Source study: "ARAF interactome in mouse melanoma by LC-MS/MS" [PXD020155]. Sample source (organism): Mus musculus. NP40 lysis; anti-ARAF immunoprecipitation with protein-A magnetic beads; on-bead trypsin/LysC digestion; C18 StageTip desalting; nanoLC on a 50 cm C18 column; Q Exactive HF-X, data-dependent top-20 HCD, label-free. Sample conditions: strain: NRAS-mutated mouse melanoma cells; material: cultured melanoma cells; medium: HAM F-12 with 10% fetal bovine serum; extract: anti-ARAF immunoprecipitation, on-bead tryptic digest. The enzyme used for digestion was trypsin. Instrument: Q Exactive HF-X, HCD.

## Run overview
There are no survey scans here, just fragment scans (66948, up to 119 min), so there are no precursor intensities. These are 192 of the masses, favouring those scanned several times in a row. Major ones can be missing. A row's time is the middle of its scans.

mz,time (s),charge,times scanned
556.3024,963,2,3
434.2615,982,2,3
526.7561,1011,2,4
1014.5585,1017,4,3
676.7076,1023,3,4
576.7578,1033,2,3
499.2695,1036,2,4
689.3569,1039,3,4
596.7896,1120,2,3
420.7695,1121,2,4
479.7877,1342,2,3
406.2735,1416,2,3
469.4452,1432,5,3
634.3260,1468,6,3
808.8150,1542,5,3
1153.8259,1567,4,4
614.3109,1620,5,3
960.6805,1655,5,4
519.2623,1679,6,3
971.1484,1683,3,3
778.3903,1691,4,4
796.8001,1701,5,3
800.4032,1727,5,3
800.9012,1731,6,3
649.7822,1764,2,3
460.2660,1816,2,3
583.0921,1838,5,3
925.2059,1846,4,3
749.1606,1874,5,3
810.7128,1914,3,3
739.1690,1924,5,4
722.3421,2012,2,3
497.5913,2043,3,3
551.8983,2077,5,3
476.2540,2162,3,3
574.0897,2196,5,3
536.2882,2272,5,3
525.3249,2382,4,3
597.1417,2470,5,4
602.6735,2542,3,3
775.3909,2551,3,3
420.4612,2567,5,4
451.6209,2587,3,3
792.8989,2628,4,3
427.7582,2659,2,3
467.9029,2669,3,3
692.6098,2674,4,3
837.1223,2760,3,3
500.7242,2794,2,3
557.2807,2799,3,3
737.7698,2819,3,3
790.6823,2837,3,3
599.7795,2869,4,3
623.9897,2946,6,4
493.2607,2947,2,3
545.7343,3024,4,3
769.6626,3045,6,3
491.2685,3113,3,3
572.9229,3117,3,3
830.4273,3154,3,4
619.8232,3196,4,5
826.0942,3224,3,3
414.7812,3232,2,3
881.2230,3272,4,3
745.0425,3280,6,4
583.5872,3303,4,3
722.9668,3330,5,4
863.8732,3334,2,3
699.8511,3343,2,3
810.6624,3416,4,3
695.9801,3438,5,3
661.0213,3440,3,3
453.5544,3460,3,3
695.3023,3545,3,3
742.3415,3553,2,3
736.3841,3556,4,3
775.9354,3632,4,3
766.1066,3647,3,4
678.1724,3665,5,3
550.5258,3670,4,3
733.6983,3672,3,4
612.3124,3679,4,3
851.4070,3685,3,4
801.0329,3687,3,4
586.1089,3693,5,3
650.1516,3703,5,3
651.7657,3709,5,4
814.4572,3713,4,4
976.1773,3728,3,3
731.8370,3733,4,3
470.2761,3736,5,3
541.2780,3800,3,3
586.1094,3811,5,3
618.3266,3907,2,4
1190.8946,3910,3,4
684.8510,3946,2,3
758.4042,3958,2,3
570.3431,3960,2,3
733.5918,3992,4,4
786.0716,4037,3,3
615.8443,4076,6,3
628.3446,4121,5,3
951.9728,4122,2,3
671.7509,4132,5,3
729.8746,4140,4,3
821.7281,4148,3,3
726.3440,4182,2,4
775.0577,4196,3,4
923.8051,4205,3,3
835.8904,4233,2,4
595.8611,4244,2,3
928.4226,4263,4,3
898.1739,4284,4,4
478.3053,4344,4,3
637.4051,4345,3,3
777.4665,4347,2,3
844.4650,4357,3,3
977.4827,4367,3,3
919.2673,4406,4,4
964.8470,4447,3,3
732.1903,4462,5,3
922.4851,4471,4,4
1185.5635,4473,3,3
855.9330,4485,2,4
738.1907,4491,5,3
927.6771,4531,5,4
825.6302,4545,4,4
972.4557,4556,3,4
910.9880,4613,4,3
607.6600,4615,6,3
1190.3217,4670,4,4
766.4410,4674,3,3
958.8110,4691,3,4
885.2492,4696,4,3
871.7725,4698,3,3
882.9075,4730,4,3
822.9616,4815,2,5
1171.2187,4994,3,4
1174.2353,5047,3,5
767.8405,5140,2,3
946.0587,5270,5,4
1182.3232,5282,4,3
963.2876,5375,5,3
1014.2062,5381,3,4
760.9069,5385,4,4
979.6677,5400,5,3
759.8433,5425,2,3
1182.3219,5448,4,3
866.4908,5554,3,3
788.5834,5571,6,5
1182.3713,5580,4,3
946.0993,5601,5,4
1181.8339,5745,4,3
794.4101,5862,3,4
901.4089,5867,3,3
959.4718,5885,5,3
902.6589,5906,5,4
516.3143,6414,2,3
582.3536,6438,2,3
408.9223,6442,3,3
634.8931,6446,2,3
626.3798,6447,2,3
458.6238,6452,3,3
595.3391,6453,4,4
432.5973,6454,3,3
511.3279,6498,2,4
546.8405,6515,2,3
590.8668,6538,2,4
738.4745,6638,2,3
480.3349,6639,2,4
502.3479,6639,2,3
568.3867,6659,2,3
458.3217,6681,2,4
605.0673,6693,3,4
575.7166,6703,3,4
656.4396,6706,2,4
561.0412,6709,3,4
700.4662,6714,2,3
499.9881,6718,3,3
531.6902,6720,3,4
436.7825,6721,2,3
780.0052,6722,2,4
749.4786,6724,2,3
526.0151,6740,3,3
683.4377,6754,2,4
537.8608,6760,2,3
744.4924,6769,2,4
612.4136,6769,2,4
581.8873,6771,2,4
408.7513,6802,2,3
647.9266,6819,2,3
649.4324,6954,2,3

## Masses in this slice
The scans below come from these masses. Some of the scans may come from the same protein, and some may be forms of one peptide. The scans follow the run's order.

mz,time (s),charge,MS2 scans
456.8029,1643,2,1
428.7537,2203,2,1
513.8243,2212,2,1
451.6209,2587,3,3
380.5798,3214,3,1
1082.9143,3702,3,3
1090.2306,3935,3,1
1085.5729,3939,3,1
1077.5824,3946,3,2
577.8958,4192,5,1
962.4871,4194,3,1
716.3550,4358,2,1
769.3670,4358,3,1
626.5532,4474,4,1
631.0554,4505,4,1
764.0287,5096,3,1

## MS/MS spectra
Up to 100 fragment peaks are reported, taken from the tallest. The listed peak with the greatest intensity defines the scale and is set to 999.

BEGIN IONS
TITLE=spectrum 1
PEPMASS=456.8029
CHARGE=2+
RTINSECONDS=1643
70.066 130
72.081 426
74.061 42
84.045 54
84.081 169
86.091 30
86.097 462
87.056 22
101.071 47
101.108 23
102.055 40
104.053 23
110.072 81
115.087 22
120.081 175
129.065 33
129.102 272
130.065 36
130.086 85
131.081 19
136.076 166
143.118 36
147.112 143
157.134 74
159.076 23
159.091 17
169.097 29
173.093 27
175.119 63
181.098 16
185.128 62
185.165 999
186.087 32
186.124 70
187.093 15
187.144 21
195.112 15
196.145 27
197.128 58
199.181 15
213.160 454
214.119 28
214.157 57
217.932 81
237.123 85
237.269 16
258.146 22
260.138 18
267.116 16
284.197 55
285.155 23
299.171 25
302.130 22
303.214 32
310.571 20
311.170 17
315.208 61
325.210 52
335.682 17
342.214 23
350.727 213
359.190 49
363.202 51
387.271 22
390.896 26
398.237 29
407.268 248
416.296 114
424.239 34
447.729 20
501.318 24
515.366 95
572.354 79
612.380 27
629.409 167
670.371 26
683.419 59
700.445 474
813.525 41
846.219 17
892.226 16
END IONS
Peaks accounted for:
147.11 → y1+
303.21 → y2+
416.30 → y3+
515.37 → y4+
629.41 → y5+
315.21 → y5++
700.45 → y6+
350.73 → y6++
813.53 → y7+
407.27 → y7++
213.16 → b2+
284.20 → b3+
398.24 → b4+
129.10 → y1-H2O+
130.09 → y1-NH3+
612.38 → y5-NH3+
683.42 → y6-NH3+
342.21 → y6-NH3++
185.17 → a2+
157.13 → int. LA-CO
185.13 → int. LA
186.09 → int. AN
186.12 → int. NV-CO
214.12 → int. NV
285.16 → int. ANV
299.17 → int. LAN
72.08 → imm. V
84.08 → imm. K-NH3
86.10 → imm. L/I
87.06 → imm. N
101.11 → imm. K
Best match: VLANVIRK
Confidence: 0.99
Source protein: 2-oxoglutarate dehydrogenase complex component E1 (Ogdh, Q60597)

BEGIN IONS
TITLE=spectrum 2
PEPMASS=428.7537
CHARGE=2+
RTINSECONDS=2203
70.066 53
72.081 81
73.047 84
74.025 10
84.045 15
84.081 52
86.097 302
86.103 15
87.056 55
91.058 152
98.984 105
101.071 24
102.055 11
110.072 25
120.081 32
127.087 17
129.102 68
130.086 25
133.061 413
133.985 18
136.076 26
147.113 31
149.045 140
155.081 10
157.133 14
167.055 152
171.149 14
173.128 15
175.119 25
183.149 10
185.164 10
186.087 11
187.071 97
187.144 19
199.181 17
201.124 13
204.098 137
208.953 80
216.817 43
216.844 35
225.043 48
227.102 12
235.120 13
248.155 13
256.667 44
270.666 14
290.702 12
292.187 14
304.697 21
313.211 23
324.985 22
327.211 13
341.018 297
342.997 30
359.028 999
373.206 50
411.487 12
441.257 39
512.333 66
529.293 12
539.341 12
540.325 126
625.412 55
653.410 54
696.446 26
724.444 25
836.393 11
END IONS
Peaks accounted for:
133.06 → y1+
204.10 → y2+
327.21 → b3+
441.26 → b4+
540.33 → b5+
270.67 → b5++
653.41 → b6+
724.44 → b7+
186.09 → y2-H2O+
187.07 → y2-NH3+
512.33 → a5+
625.41 → a6+
696.45 → a7+
72.08 → imm. V
86.10 → imm. L/I
87.06 → imm. N
Best match: GRLNVLAN
Confidence: 0.95
Source protein: 2-oxoglutarate dehydrogenase complex component E1 (Ogdh, Q60597)

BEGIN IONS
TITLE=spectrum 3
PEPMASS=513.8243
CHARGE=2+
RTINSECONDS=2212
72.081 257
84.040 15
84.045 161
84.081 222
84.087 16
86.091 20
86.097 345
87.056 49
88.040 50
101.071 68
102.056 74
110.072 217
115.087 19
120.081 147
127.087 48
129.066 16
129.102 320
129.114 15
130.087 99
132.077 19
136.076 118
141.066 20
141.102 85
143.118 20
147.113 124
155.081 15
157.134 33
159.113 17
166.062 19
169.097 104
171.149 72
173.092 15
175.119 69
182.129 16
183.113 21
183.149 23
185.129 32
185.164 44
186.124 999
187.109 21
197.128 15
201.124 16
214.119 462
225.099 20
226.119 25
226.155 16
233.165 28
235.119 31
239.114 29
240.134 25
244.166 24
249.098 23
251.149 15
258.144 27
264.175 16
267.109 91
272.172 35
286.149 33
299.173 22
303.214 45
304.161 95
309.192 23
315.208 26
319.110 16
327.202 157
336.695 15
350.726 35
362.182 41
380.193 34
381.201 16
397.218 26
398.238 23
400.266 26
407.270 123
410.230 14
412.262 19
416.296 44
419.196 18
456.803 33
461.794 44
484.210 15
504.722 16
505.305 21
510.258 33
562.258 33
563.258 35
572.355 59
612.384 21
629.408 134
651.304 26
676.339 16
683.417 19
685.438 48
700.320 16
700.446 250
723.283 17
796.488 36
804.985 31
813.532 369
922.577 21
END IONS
Relative to scan 1, this peptide measures about 114.04 Da heavier. Shared peaks include that scan's y2+, y3+, y5+, y5++, y6+, y6++, y7+ and y7++. Moved by the same mass: scan 1's b2+ to 327.20 (b3+ here), b3+ to 398.24 (b4+ here).
Peaks accounted for:
147.11 → y1+
303.21 → y2+
416.30 → y3+
629.41 → y5+
315.21 → y5++
700.45 → y6+
350.73 → y6++
813.53 → y7+
407.27 → y7++
456.80 → y8++
214.12 → b2+
327.20 → b3+
398.24 → b4+
129.10 → y1-H2O+
130.09 → y1-NH3+
612.38 → y5-NH3+
683.42 → y6-NH3+
309.19 → b3-H2O+
87.06 → a1+
186.12 → a2+
505.31 → precursor-NH3++
157.13 → int. LA-CO
185.13 → int. LA
299.17 → int. LAN
72.08 → imm. V
84.08 → imm. K-NH3
86.10 → imm. L/I
129.11 → imm. R
Best match: NVLANVIRK
Confidence: 0.99
Source protein: 2-oxoglutarate dehydrogenase complex component E1 (Ogdh, Q60597)

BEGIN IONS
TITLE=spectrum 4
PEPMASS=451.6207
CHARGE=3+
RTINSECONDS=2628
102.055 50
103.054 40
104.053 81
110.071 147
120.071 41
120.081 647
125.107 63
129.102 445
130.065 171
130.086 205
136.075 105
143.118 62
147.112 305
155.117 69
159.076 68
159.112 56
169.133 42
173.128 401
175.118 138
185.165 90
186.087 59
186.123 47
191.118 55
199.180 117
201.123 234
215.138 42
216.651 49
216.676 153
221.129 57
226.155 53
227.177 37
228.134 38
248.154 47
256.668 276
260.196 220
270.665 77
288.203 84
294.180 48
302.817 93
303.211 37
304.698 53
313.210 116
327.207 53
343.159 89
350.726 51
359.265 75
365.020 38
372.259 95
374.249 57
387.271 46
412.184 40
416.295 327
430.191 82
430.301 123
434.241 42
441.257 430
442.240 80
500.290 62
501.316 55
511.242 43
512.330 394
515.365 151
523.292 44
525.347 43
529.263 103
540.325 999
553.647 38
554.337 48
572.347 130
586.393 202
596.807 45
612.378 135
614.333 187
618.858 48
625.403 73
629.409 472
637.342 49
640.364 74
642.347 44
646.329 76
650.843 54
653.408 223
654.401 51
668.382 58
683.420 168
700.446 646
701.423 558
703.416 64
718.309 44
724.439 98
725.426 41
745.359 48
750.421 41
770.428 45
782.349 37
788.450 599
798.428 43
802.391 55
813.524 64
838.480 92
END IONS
Against scan 3, the neutral mass is about 326.21 Da heavier. The peaks in common include that scan's y1+, y2+, y3+, y5+, y6+, y6++ and y7+. Shifted by that mass: that scan's b2+ to 540.33 (b5+ here), b3+ to 653.41 (b6+ here), b4+ to 724.44 (b7+ here).
Peaks accounted for:
147.11 → y1+
303.21 → y2+
416.30 → y3+
515.37 → y4+
629.41 → y5+
700.45 → y6+
350.73 → y6++
813.52 → y7+
441.26 → b4+
221.13 → b4++
540.33 → b5+
270.67 → b5++
653.41 → b6+
327.21 → b6++
724.44 → b7+
838.48 → b8+
129.10 → y1-H2O+
130.09 → y1-NH3+
612.38 → y5-NH3+
683.42 → y6-NH3+
523.29 → b5-NH3+
512.33 → a5+
Best match: GRLNVLANVIRK
Confidence: 0.99
Source protein: 2-oxoglutarate dehydrogenase complex component E1 (Ogdh, Q60597)
Probably mixed in: LSDGVAVLK, 2+, precursor 451.27. Ions: b2+ 201.12, y2+ 260.20, y3+ 359.27, y4+ 430.30, y6+ 586.39, b7+ 642.35, y8+ 788.45

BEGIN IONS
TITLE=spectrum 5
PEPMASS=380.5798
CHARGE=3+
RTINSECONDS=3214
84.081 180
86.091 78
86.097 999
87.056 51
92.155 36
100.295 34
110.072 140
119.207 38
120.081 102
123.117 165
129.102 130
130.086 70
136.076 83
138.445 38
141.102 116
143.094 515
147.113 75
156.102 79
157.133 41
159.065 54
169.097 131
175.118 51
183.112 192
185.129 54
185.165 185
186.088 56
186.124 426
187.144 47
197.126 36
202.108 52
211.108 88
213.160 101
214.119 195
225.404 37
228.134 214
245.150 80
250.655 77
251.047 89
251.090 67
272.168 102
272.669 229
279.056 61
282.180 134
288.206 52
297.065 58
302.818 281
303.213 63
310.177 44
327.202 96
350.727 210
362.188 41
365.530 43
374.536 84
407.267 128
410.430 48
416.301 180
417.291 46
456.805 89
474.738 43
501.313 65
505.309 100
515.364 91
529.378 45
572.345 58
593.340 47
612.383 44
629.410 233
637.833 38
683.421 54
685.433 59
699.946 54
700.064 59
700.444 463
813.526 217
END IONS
Relative to scan 3, this peptide measures about 113.08 Da heavier. The peaks in common include that scan's y2+, y3+, y5+, y6+, y6++, y7+, y7++ and y8++. Shifted by that mass: that scan's b2+ to 327.20 (b3+ here).
Peaks accounted for:
147.11 → y1+
303.21 → y2+
416.30 → y3+
515.36 → y4+
629.41 → y5+
700.44 → y6+
350.73 → y6++
813.53 → y7+
407.27 → y7++
456.81 → y8++
228.13 → b2+
327.20 → b3+
129.10 → y1-H2O+
130.09 → y1-NH3+
612.38 → y5-NH3+
683.42 → y6-NH3+
505.31 → y9-NH3++
211.11 → b2-NH3+
310.18 → b3-NH3+
84.08 → imm. K-NH3
86.10 → imm. L/I
87.06 → imm. N
Best match: LNVLANVIRK
Confidence: 0.99
Source protein: 2-oxoglutarate dehydrogenase complex component E1 (Ogdh, Q60597)

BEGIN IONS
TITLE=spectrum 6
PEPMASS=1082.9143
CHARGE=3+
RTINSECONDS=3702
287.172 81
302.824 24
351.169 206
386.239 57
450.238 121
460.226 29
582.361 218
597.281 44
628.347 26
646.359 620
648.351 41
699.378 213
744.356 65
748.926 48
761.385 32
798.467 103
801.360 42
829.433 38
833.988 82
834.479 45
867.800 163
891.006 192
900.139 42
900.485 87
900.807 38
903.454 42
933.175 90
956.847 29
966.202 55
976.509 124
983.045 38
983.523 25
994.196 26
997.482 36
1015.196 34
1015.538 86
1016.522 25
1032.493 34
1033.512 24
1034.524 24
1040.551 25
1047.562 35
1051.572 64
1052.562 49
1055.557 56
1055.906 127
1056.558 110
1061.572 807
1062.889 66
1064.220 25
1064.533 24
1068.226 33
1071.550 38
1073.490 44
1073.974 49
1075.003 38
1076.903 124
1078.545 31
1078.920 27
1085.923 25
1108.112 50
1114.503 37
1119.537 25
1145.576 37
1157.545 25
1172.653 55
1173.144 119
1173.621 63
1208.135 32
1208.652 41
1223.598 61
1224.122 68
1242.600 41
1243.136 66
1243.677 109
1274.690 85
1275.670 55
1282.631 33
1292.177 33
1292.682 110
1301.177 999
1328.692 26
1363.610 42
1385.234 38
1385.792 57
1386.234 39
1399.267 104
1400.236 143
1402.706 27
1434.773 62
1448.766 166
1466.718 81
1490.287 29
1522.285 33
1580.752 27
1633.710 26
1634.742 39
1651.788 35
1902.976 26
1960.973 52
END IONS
Peaks accounted for:
351.17 → y3+
450.24 → y4+
646.36 → y6+
761.39 → y7+
903.45 → y9+
1032.49 → y10+
1145.58 → y11+
1282.63 → y12+
1466.72 → y14+
1580.75 → y15+
1651.79 → y16+
1274.69 → y24++
699.38 → b6+
748.93 → b13++
798.47 → b14++
833.99 → b15++
891.01 → b16++
983.05 → b18++
1051.57 → b19++
1108.11 → b20++
1172.65 → b21++
1208.14 → b22++
1243.68 → b23++
1301.18 → b24++
1399.27 → b26++
1448.77 → b27++
1522.29 → b28++
287.17 → y3-CH4SO+
386.24 → y4-CH4SO+
582.36 → y6-CH4SO+
744.36 → y7-NH3+
1292.18 → b24-H2O++
1292.68 → b24-NH3++
1061.57 → precursor-CH4SO+++
1076.90 → precursor-H2O+++
1173.14 → b21++ M+1
Best match: INRVTDRNITLSLVANPSHLEAADPVVM(ox)GK
Confidence: 0.99
Source protein: 2-oxoglutarate dehydrogenase complex component E1 (Ogdh, Q60597)

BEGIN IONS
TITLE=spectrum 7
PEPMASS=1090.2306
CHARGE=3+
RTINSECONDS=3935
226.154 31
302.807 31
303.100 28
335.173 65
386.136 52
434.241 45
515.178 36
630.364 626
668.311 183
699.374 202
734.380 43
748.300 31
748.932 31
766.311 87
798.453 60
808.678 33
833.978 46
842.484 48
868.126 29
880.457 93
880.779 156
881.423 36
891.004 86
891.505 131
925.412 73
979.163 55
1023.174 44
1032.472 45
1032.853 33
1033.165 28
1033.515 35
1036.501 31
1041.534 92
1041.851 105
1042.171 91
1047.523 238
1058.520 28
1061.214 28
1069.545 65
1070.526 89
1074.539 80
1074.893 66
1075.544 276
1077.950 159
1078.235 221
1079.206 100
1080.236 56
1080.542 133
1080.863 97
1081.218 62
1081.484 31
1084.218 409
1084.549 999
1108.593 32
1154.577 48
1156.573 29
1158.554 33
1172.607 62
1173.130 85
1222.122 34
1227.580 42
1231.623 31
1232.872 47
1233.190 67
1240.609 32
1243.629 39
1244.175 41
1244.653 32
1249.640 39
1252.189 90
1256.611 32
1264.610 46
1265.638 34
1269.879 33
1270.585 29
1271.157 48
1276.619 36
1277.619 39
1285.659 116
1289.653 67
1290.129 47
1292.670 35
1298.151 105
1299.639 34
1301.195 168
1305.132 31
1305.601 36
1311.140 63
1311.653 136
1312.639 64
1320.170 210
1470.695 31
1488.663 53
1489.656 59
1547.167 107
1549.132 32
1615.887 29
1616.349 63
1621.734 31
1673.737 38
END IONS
Peaks accounted for:
335.17 → y3+
434.24 → y4+
630.36 → y6+
925.41 → y9+
1488.66 → y14+
1673.74 → y16+
1285.66 → y24++
699.37 → b6+
748.93 → b13++
798.45 → b14++
833.98 → b15++
891.00 → b16++
1320.17 → b24++
766.31 → y7-NH3+
1470.70 → y14-H2O+
1311.14 → b24-H2O++
1311.65 → b24-NH3++
1084.22 → precursor-H2O+++
1084.55 → precursor-NH3+++
891.51 → b16++ M+1
1489.66 → y14+ M+1
Best match: INRVTDRNITLSLVANPSHLEAADPVVMGK, carrying a calcium ion in place of two protons (+37.947 Da) at an undetermined site
Confidence: 0.40
Source protein: 2-oxoglutarate dehydrogenase complex component E1 (Ogdh, Q60597), if the peptide is right

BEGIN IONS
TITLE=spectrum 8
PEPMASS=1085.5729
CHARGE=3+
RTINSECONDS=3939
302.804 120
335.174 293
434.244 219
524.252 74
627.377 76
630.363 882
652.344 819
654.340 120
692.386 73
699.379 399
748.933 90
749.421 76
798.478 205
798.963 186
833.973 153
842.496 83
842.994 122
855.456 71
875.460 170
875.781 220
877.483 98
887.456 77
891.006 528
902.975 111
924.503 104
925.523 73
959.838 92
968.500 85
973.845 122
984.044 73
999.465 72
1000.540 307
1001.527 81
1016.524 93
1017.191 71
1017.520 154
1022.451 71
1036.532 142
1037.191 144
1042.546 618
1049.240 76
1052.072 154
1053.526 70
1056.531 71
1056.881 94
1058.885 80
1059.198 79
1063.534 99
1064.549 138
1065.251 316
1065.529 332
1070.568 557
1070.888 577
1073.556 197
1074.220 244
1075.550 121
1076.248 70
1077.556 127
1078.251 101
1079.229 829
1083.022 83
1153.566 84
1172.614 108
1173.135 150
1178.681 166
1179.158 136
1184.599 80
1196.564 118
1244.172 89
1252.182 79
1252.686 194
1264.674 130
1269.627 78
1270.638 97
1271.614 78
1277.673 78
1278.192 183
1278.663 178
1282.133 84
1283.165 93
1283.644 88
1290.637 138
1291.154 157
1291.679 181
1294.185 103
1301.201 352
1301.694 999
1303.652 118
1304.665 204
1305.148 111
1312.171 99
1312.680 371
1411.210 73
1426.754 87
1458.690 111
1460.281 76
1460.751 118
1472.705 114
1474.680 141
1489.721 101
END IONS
Peaks accounted for:
335.17 → y3+
434.24 → y4+
630.36 → y6+
887.46 → y9+
1153.57 → y11+
1474.68 → y14+
1036.53 → y20++
1278.66 → y24++
699.38 → b6+
692.39 → b12++
748.93 → b13++
798.48 → b14++
833.97 → b15++
891.01 → b16++
1184.60 → b21++
1411.21 → b26++
1460.75 → b27++
1022.45 → y10-H2O+
1304.67 → b24-NH3++
Best match: INRVTDRNITLSLVANPSHLEAADPVVMGK plus an aluminium ion in place of three protons (+23.958 Da), site not determined
Confidence: 0.40
Source protein: 2-oxoglutarate dehydrogenase complex component E1 (Ogdh, Q60597), if the peptide is right

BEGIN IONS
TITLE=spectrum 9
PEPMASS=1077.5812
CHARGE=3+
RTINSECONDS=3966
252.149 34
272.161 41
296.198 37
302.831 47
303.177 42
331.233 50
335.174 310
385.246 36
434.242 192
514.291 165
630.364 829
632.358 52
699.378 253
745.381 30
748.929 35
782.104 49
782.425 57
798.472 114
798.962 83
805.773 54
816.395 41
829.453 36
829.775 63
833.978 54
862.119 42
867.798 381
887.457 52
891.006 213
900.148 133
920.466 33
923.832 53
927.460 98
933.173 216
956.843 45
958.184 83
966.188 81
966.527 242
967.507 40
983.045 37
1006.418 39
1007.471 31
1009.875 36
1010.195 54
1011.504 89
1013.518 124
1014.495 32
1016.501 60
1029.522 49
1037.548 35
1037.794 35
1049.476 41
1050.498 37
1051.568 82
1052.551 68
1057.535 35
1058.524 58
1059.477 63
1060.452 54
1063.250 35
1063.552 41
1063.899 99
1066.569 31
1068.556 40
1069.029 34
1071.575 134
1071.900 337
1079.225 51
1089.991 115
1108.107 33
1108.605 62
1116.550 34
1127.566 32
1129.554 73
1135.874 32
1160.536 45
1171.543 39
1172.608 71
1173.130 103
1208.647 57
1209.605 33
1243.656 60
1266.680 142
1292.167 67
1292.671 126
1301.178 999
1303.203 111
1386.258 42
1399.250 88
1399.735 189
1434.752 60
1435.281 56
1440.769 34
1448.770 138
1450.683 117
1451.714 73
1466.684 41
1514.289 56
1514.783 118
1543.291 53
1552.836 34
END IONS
Against scan 6, this peptide measures about 16.00 Da lighter. Recurring here: scan 6's b16++, b18++, b19++, b20++, b23++, b24++, b26++ and b27++. Moved by the same mass, divided by the ion's charge: that scan's b28++ to 1514.29, y3+ to 335.17, y4+ to 434.24, y6+ to 630.36, y7+ to 745.38.
Peaks accounted for:
335.17 → y3+
434.24 → y4+
630.36 → y6+
745.38 → y7+
887.46 → y9+
1016.50 → y10+
1266.68 → y24++
699.38 → b6+
748.93 → b13++
798.47 → b14++
833.98 → b15++
891.01 → b16++
983.05 → b18++
1051.57 → b19++
1108.11 → b20++
1243.66 → b23++
1301.18 → b24++
1399.25 → b26++
1448.77 → b27++
1514.29 → b28++
1066.57 → y21-NH3++
1292.17 → b24-H2O++
1292.67 → b24-NH3++
1071.58 → precursor-H2O+++
1071.90 → precursor-NH3+++
296.20 → int. PVV
1108.61 → b20++ M+1
1514.78 → b28++ M+1
Best match: INRVTDRNITLSLVANPSHLEAADPVVMGK
Confidence: 0.90
Source protein: 2-oxoglutarate dehydrogenase complex component E1 (Ogdh, Q60597)

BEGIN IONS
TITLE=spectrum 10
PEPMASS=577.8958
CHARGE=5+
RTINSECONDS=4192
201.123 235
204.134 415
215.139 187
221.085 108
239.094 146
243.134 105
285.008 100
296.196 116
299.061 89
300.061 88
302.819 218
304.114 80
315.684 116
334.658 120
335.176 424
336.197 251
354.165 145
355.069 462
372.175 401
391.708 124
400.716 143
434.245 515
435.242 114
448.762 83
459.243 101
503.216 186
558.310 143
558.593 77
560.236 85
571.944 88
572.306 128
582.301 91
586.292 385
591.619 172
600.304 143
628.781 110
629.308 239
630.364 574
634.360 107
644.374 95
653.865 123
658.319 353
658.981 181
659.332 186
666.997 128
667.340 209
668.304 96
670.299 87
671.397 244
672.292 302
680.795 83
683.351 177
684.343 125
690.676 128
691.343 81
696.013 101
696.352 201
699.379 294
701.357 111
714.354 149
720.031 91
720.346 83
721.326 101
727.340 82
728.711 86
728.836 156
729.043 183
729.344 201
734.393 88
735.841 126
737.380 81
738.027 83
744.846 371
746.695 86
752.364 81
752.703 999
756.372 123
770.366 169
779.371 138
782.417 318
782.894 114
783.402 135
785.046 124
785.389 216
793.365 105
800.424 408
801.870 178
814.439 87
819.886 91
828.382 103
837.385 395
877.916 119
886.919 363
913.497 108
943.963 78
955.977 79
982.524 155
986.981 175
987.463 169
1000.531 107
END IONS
Compared with scan 9, the neutral mass is about 345.28 Da lighter. The peaks in common include that scan's y3+, y4+ and y6+.
Peaks accounted for:
204.13 → y2+
335.18 → y3+
434.25 → y4+
630.36 → y6+
315.68 → y6++
744.85 → y14++
801.87 → y15++
837.39 → y16++
558.59 → y16+++
886.92 → y17++
591.62 → y17+++
629.31 → y18+++
986.98 → y19++
658.32 → y19+++
696.01 → y20+++
201.12 → b2+
586.29 → b5+
699.38 → b6+
800.42 → b7+
400.72 → b7++
913.50 → b8+
1000.53 → b9+
667.00 → b18+++
690.68 → b19+++
714.35 → b20+++
752.70 → b21+++
785.05 → b22+++
735.84 → y14-H2O++
793.37 → y15-NH3++
828.38 → y16-H2O++
877.92 → y17-H2O++
782.42 → b7-H2O+
783.40 → b7-NH3+
391.71 → b7-H2O++
982.52 → b9-H2O+
215.14 → int. IT
296.20 → int. PVV
696.35 → y20+++ M+1
Best match: VTDRNITLSLVANPSHLEAADPVVMGK and a calcium ion in place of two protons (+37.947 Da), position not fixed by the fragments
Confidence: 0.90
Source protein: 2-oxoglutarate dehydrogenase complex component E1 (Ogdh, Q60597)

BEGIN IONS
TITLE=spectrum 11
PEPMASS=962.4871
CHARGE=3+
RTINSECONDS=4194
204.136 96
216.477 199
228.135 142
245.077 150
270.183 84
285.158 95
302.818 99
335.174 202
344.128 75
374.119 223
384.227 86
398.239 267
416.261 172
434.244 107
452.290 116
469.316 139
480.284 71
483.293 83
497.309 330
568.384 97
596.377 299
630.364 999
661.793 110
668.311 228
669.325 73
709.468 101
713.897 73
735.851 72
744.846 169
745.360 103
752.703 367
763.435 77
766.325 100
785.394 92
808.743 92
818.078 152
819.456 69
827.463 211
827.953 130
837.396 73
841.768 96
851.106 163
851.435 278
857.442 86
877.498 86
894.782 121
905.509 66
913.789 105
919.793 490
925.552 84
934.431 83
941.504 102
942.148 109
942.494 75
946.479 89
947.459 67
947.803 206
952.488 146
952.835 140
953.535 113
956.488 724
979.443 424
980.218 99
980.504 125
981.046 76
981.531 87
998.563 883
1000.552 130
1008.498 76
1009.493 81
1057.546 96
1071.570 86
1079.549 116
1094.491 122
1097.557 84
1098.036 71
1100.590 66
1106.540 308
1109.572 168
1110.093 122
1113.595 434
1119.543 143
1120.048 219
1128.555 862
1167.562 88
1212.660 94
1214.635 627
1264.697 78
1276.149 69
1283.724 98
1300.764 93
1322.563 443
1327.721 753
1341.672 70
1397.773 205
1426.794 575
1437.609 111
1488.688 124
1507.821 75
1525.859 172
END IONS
Peaks accounted for:
204.14 → y2+
335.17 → y3+
434.24 → y4+
630.36 → y6+
1488.69 → y14+
744.85 → y14++
837.40 → y16++
857.44 → y24+++
1000.55 → b9+
1283.72 → b12+
1397.77 → b13+
1128.56 → b21++
1276.15 → b24++
1341.67 → b25++
735.85 → y14-H2O++
1119.54 → b21-H2O++
1120.05 → b21-NH3++
956.49 → precursor-H2O+++
285.16 → int. VAN
398.24 → int. LVAN
Best match: VTDRNITLSLVANPSHLEAADPVVMGK with a calcium ion in place of two protons (+37.947 Da); the site is not settled
Confidence: 0.40
Source protein: 2-oxoglutarate dehydrogenase complex component E1 (Ogdh, Q60597), if the peptide is right

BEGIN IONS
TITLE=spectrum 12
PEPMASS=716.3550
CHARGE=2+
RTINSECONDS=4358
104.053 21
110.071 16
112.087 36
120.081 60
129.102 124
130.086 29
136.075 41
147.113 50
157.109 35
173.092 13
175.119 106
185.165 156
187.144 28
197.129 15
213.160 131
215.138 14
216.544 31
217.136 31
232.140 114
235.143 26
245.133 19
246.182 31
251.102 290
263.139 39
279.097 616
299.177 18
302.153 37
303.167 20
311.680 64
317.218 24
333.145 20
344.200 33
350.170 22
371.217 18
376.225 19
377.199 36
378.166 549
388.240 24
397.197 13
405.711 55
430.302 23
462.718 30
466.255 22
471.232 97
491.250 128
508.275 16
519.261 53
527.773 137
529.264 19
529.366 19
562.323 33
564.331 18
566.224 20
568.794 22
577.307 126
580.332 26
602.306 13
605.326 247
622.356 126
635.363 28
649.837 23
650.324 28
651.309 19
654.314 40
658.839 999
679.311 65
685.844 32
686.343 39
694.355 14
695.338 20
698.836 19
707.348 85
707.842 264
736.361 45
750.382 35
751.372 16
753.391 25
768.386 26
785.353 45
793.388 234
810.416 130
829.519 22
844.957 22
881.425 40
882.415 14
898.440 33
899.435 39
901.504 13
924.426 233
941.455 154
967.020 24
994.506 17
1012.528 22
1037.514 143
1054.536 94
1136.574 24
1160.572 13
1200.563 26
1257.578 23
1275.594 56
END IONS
Peaks accounted for:
175.12 → y1+
232.14 → y2+
388.24 → y3+
622.36 → y5+
753.39 → y6+
377.20 → y6++
810.42 → y7+
405.71 → y7++
941.46 → y8+
471.23 → y8++
1054.54 → y9+
527.77 → y9++
577.31 → y10++
658.84 → y11++
279.10 → b2+
378.17 → b3+
491.25 → b4+
679.31 → b6+
1200.56 → b10+
1257.58 → b11+
157.11 → y1-H2O+
371.22 → y3-NH3+
508.28 → y4-NH3+
605.33 → y5-NH3+
736.36 → y6-NH3+
793.39 → y7-NH3+
397.20 → y7-NH3++
924.43 → y8-NH3+
462.72 → y8-NH3++
1037.51 → y9-NH3+
519.26 → y9-NH3++
1136.57 → y10-NH3+
568.79 → y10-NH3++
650.32 → y11-NH3++
251.10 → a2+
350.17 → a3+
707.35 → precursor-H2O++
707.84 → precursor-NH3++
185.17 → int. VI-CO
213.16 → int. VI
217.14 → int. IM-CO
235.14 → int. YV-CO
245.13 → int. IM
263.14 → int. YV
302.15 → int. IMG
344.20 → int. VIM
376.23 → int. YVI
104.05 → imm. M
110.07 → imm. H
112.09 → imm. R-NH3
136.08 → imm. Y
Best match: DYVIMGMPHRGR
Confidence: 0.99
Source protein: 2-oxoglutarate dehydrogenase complex component E1 (Ogdh, Q60597)

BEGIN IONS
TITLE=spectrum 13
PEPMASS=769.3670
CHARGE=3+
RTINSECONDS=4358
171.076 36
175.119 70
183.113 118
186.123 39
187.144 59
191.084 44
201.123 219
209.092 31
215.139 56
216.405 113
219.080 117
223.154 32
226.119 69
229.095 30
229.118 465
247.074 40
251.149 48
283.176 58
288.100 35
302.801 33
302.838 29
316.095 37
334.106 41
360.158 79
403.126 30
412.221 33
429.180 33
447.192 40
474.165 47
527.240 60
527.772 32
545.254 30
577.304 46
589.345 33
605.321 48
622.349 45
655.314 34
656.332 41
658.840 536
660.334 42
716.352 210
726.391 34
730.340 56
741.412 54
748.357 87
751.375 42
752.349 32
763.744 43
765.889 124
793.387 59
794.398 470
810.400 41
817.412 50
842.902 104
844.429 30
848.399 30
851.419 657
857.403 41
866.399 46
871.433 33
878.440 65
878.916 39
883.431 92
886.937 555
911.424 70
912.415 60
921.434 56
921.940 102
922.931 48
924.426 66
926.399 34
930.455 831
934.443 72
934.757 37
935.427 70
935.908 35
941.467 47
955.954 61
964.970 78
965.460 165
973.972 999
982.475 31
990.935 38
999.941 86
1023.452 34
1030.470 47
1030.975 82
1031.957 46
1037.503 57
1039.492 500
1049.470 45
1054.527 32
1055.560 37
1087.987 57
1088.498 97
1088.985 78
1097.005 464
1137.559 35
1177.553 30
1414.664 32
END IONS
Against scan 12, this peptide measures about 874.38 Da heavier. Recurring here: scan 12's y1+, y5+, y9++, y10++ and y11++.
Peaks accounted for:
175.12 → y1+
622.35 → y5+
527.77 → y9++
577.30 → y10++
658.84 → y11++
716.35 → y12++
765.89 → y13++
794.40 → y14++
851.42 → y15++
886.94 → y16++
930.46 → y17++
973.97 → y18++
1039.49 → y19++
1097.01 → y20++
229.12 → b2+
360.16 → b3+
447.19 → b4+
605.32 → y5-NH3+
793.39 → y7-NH3+
924.43 → y8-NH3+
1414.66 → y12-NH3+
842.90 → y15-NH3++
921.94 → y17-NH3++
964.97 → y18-H2O++
965.46 → y18-NH3++
1030.98 → y19-NH3++
1088.50 → y20-NH3++
429.18 → b4-H2O+
201.12 → a2+
191.08 → int. MS-CO
219.08 → int. MS
247.07 → int. DM
316.10 → int. DMS-H2O
334.11 → int. DMS
Best match: IDMSSANGVDYVIMGMPHRGR
Confidence: 0.99
Source protein: 2-oxoglutarate dehydrogenase complex component E1 (Ogdh, Q60597)

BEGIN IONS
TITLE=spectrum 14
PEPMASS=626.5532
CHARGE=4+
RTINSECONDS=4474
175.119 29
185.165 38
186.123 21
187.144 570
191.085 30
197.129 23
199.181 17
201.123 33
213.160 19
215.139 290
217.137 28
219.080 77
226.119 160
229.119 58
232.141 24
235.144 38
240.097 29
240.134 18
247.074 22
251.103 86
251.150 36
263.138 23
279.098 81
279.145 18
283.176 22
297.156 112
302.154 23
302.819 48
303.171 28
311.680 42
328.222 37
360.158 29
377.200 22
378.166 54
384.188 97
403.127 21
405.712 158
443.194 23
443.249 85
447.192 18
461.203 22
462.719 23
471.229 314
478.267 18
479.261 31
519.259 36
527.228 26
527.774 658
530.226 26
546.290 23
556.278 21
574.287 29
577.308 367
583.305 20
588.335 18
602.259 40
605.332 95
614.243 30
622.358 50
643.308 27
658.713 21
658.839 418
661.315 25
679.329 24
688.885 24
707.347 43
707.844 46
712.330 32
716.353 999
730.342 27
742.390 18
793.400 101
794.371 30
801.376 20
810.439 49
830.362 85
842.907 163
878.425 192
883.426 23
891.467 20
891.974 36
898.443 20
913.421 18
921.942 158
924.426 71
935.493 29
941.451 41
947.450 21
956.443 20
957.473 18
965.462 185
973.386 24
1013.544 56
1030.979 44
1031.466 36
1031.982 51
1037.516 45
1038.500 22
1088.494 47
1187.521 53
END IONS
Against scan 13, this peptide measures about 197.10 Da heavier. The peaks in common include that scan's y1+, y5+, y9++, y10++, y11++ and y12++.
Peaks accounted for:
175.12 → y1+
232.14 → y2+
622.36 → y5+
311.68 → y5++
377.20 → y6++
405.71 → y7++
941.45 → y8+
471.23 → y8++
527.77 → y9++
577.31 → y10++
658.84 → y11++
716.35 → y12++
842.91 → y15++
878.43 → y16++
921.94 → y17++
965.46 → y18++
1030.98 → y19++
1088.49 → y20++
215.14 → b2+
328.22 → b3+
443.25 → b4+
574.29 → b5+
661.32 → b6+
1187.52 → b12+
605.33 → y5-NH3+
303.17 → y5-NH3++
924.43 → y8-NH3+
462.72 → y8-NH3++
1037.52 → y9-NH3+
519.26 → y9-NH3++
707.35 → y12-H2O++
707.84 → y12-NH3++
913.42 → y17-NH3++
956.44 → y18-H2O++
197.13 → b2-H2O+
556.28 → b5-H2O+
643.31 → b6-H2O+
730.34 → b7-H2O+
187.14 → a2+
185.17 → int. VI-CO
191.09 → int. MS-CO
201.12 → int. ID-CO
213.16 → int. VI
219.08 → int. MS
229.12 → int. ID
235.14 → int. YV-CO
247.07 → int. DM
251.10 → int. DY-CO
263.14 → int. YV
279.10 → int. DY
302.15 → int. IMG
360.16 → int. IDM
378.17 → int. VDY
447.19 → int. IDMS
Best match: TIIDMSSAN(-nh3)GVDYVIMGMPHRGR
Confidence: 0.70
Source protein: 2-oxoglutarate dehydrogenase complex component E1 (Ogdh, Q60597), if the peptide is right

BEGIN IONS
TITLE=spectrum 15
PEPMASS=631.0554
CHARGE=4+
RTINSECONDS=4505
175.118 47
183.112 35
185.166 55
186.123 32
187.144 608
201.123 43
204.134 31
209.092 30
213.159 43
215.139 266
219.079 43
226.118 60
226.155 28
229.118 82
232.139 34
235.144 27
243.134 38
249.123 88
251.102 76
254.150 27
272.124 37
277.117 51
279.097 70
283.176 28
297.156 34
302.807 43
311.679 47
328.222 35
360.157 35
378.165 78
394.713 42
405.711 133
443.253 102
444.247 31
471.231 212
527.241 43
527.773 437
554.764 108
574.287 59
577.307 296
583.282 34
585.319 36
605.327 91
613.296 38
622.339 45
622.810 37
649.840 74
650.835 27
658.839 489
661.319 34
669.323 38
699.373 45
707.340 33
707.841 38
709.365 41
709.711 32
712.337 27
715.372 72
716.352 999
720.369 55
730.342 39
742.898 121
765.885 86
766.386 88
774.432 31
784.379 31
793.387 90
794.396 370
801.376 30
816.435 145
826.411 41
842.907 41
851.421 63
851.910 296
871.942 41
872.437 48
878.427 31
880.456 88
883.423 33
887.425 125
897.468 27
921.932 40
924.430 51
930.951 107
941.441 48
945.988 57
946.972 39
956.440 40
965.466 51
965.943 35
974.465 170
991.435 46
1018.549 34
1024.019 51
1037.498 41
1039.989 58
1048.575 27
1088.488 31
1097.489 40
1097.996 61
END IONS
Against scan 13, this peptide measures about 215.11 Da heavier. Recurring here: that scan's y1+, y9++, y10++, y11++, y12++, y13++ and y14++.
Peaks accounted for:
175.12 → y1+
232.14 → y2+
311.68 → y5++
405.71 → y7++
471.23 → y8++
527.77 → y9++
577.31 → y10++
658.84 → y11++
716.35 → y12++
765.89 → y13++
794.40 → y14++
851.91 → y15++
887.43 → y16++
930.95 → y17++
974.47 → y18++
1039.99 → y19++
1097.49 → y20++
215.14 → b2+
328.22 → b3+
443.25 → b4+
574.29 → b5+
661.32 → b6+
991.44 → b10+
605.33 → y5-NH3+
793.39 → y7-NH3+
924.43 → y8-NH3+
707.34 → y12-H2O++
707.84 → y12-NH3++
842.91 → y15-H2O++
878.43 → y16-H2O++
921.93 → y17-H2O++
965.47 → y18-H2O++
965.94 → y18-NH3++
1088.49 → y20-H2O++
730.34 → b7-H2O+
801.38 → b8-H2O+
187.14 → a2+
185.17 → int. VI-CO
201.12 → int. ID-CO
213.16 → int. VI
219.08 → int. MS
229.12 → int. ID
251.10 → int. DY-CO
272.12 → int. N(deam)GV
279.10 → int. DY
360.16 → int. IDM
378.17 → int. VDY
766.39 → y13++ M+1
1098.00 → y20++ M+1
Best match: TIIDMSSAN(deam)GVDYVIMGMPHRGR
Confidence: 0.99
Source protein: 2-oxoglutarate dehydrogenase complex component E1 (Ogdh, Q60597)

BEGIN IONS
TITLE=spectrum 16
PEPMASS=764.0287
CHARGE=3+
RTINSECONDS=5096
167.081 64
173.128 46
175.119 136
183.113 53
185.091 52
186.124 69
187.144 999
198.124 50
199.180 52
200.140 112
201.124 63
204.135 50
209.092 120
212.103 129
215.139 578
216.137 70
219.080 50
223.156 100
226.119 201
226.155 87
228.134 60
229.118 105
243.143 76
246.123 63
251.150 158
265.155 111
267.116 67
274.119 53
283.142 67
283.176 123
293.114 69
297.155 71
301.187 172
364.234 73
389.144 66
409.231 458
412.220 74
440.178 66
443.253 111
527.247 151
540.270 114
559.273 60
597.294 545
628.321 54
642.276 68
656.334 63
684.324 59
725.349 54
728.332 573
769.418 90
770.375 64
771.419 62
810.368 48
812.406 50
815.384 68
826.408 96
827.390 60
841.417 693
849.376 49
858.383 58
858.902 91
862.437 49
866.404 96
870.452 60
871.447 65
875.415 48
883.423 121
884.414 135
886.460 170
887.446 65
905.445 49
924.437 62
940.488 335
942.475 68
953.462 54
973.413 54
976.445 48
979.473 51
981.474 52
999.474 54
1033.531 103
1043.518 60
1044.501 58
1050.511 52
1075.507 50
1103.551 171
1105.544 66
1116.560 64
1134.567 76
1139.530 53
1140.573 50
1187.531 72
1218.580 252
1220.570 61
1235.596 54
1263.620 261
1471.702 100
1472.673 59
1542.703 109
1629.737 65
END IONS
Relative to scan 15, the neutral mass is about 231.13 Da lighter. Shared peaks include scan 15's b2+, b4+ and y1+. Moved by the same mass, divided by the ion's charge: scan 15's y17++ to 815.38 (y15++ here), y18++ to 858.90 (y16++ here).
Peaks accounted for:
175.12 → y1+
409.23 → y3+
540.27 → y4+
597.29 → y5+
728.33 → y6+
841.42 → y7+
940.49 → y8+
1103.55 → y9+
1218.58 → y10+
1471.70 → y13+
1542.70 → y14+
1629.74 → y15+
815.38 → y15++
858.90 → y16++
215.14 → b2+
443.25 → b4+
973.41 → b10+
1187.53 → b12+
187.14 → a2+
201.12 → int. ID-CO
219.08 → int. MS
229.12 → int. ID
Best match: TIIDMSSAN(-nh3)GVDYVIMGMPHR
Confidence: 0.70
Source protein: 2-oxoglutarate dehydrogenase complex component E1 (Ogdh, Q60597), if the peptide is right

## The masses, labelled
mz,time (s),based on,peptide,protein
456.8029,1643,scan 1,VLANVIRK,Ogdh
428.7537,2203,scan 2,GRLNVLAN,Ogdh
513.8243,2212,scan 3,NVLANVIRK,Ogdh
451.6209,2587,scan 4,GRLNVLANVIRK,Ogdh
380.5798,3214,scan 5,LNVLANVIRK,Ogdh
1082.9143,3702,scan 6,INRVTDRNITLSLVANPSHLEAADPVVM(ox)GK,Ogdh
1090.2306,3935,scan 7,INRVTDRNITLSLVANPSHLEAADPVVMGK + a calcium ion in place of two protons (+37.947 Da) (site open) (only a guess),"Ogdh, if the peptide is right"
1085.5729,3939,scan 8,"INRVTDRNITLSLVANPSHLEAADPVVMGK, carrying an aluminium ion in place of three protons (+23.958 Da) at an undetermined site (only a guess)","Ogdh, if the peptide is right"
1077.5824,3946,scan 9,INRVTDRNITLSLVANPSHLEAADPVVMGK,Ogdh
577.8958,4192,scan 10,VTDRNITLSLVANPSHLEAADPVVMGK with a calcium ion in place of two protons (+37.947 Da) (unlocalised),Ogdh
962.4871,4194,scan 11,"VTDRNITLSLVANPSHLEAADPVVMGK plus a calcium ion in place of two protons (+37.947 Da), site not determined (only a guess)","Ogdh, if the peptide is right"
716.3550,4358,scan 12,DYVIMGMPHRGR,Ogdh
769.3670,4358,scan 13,IDMSSANGVDYVIMGMPHRGR,Ogdh
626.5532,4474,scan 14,TIIDMSSAN(-nh3)GVDYVIMGMPHRGR (uncertain),"Ogdh, if the peptide is right"
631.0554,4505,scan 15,TIIDMSSAN(deam)GVDYVIMGMPHRGR,Ogdh
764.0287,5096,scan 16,TIIDMSSAN(-nh3)GVDYVIMGMPHR (uncertain),"Ogdh, if the peptide is right"

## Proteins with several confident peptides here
- Scans 1, 2, 3, 4, 5, 6, 9, 10, 12, 13 and 15: 10 peptides of 2-oxoglutarate dehydrogenase complex component E1 (Ogdh, Q60597). These scans cover residues 292-324 and 358-387 of its 1023 residues. Scans 7, 8, 11, 14 and 16 may belong here too.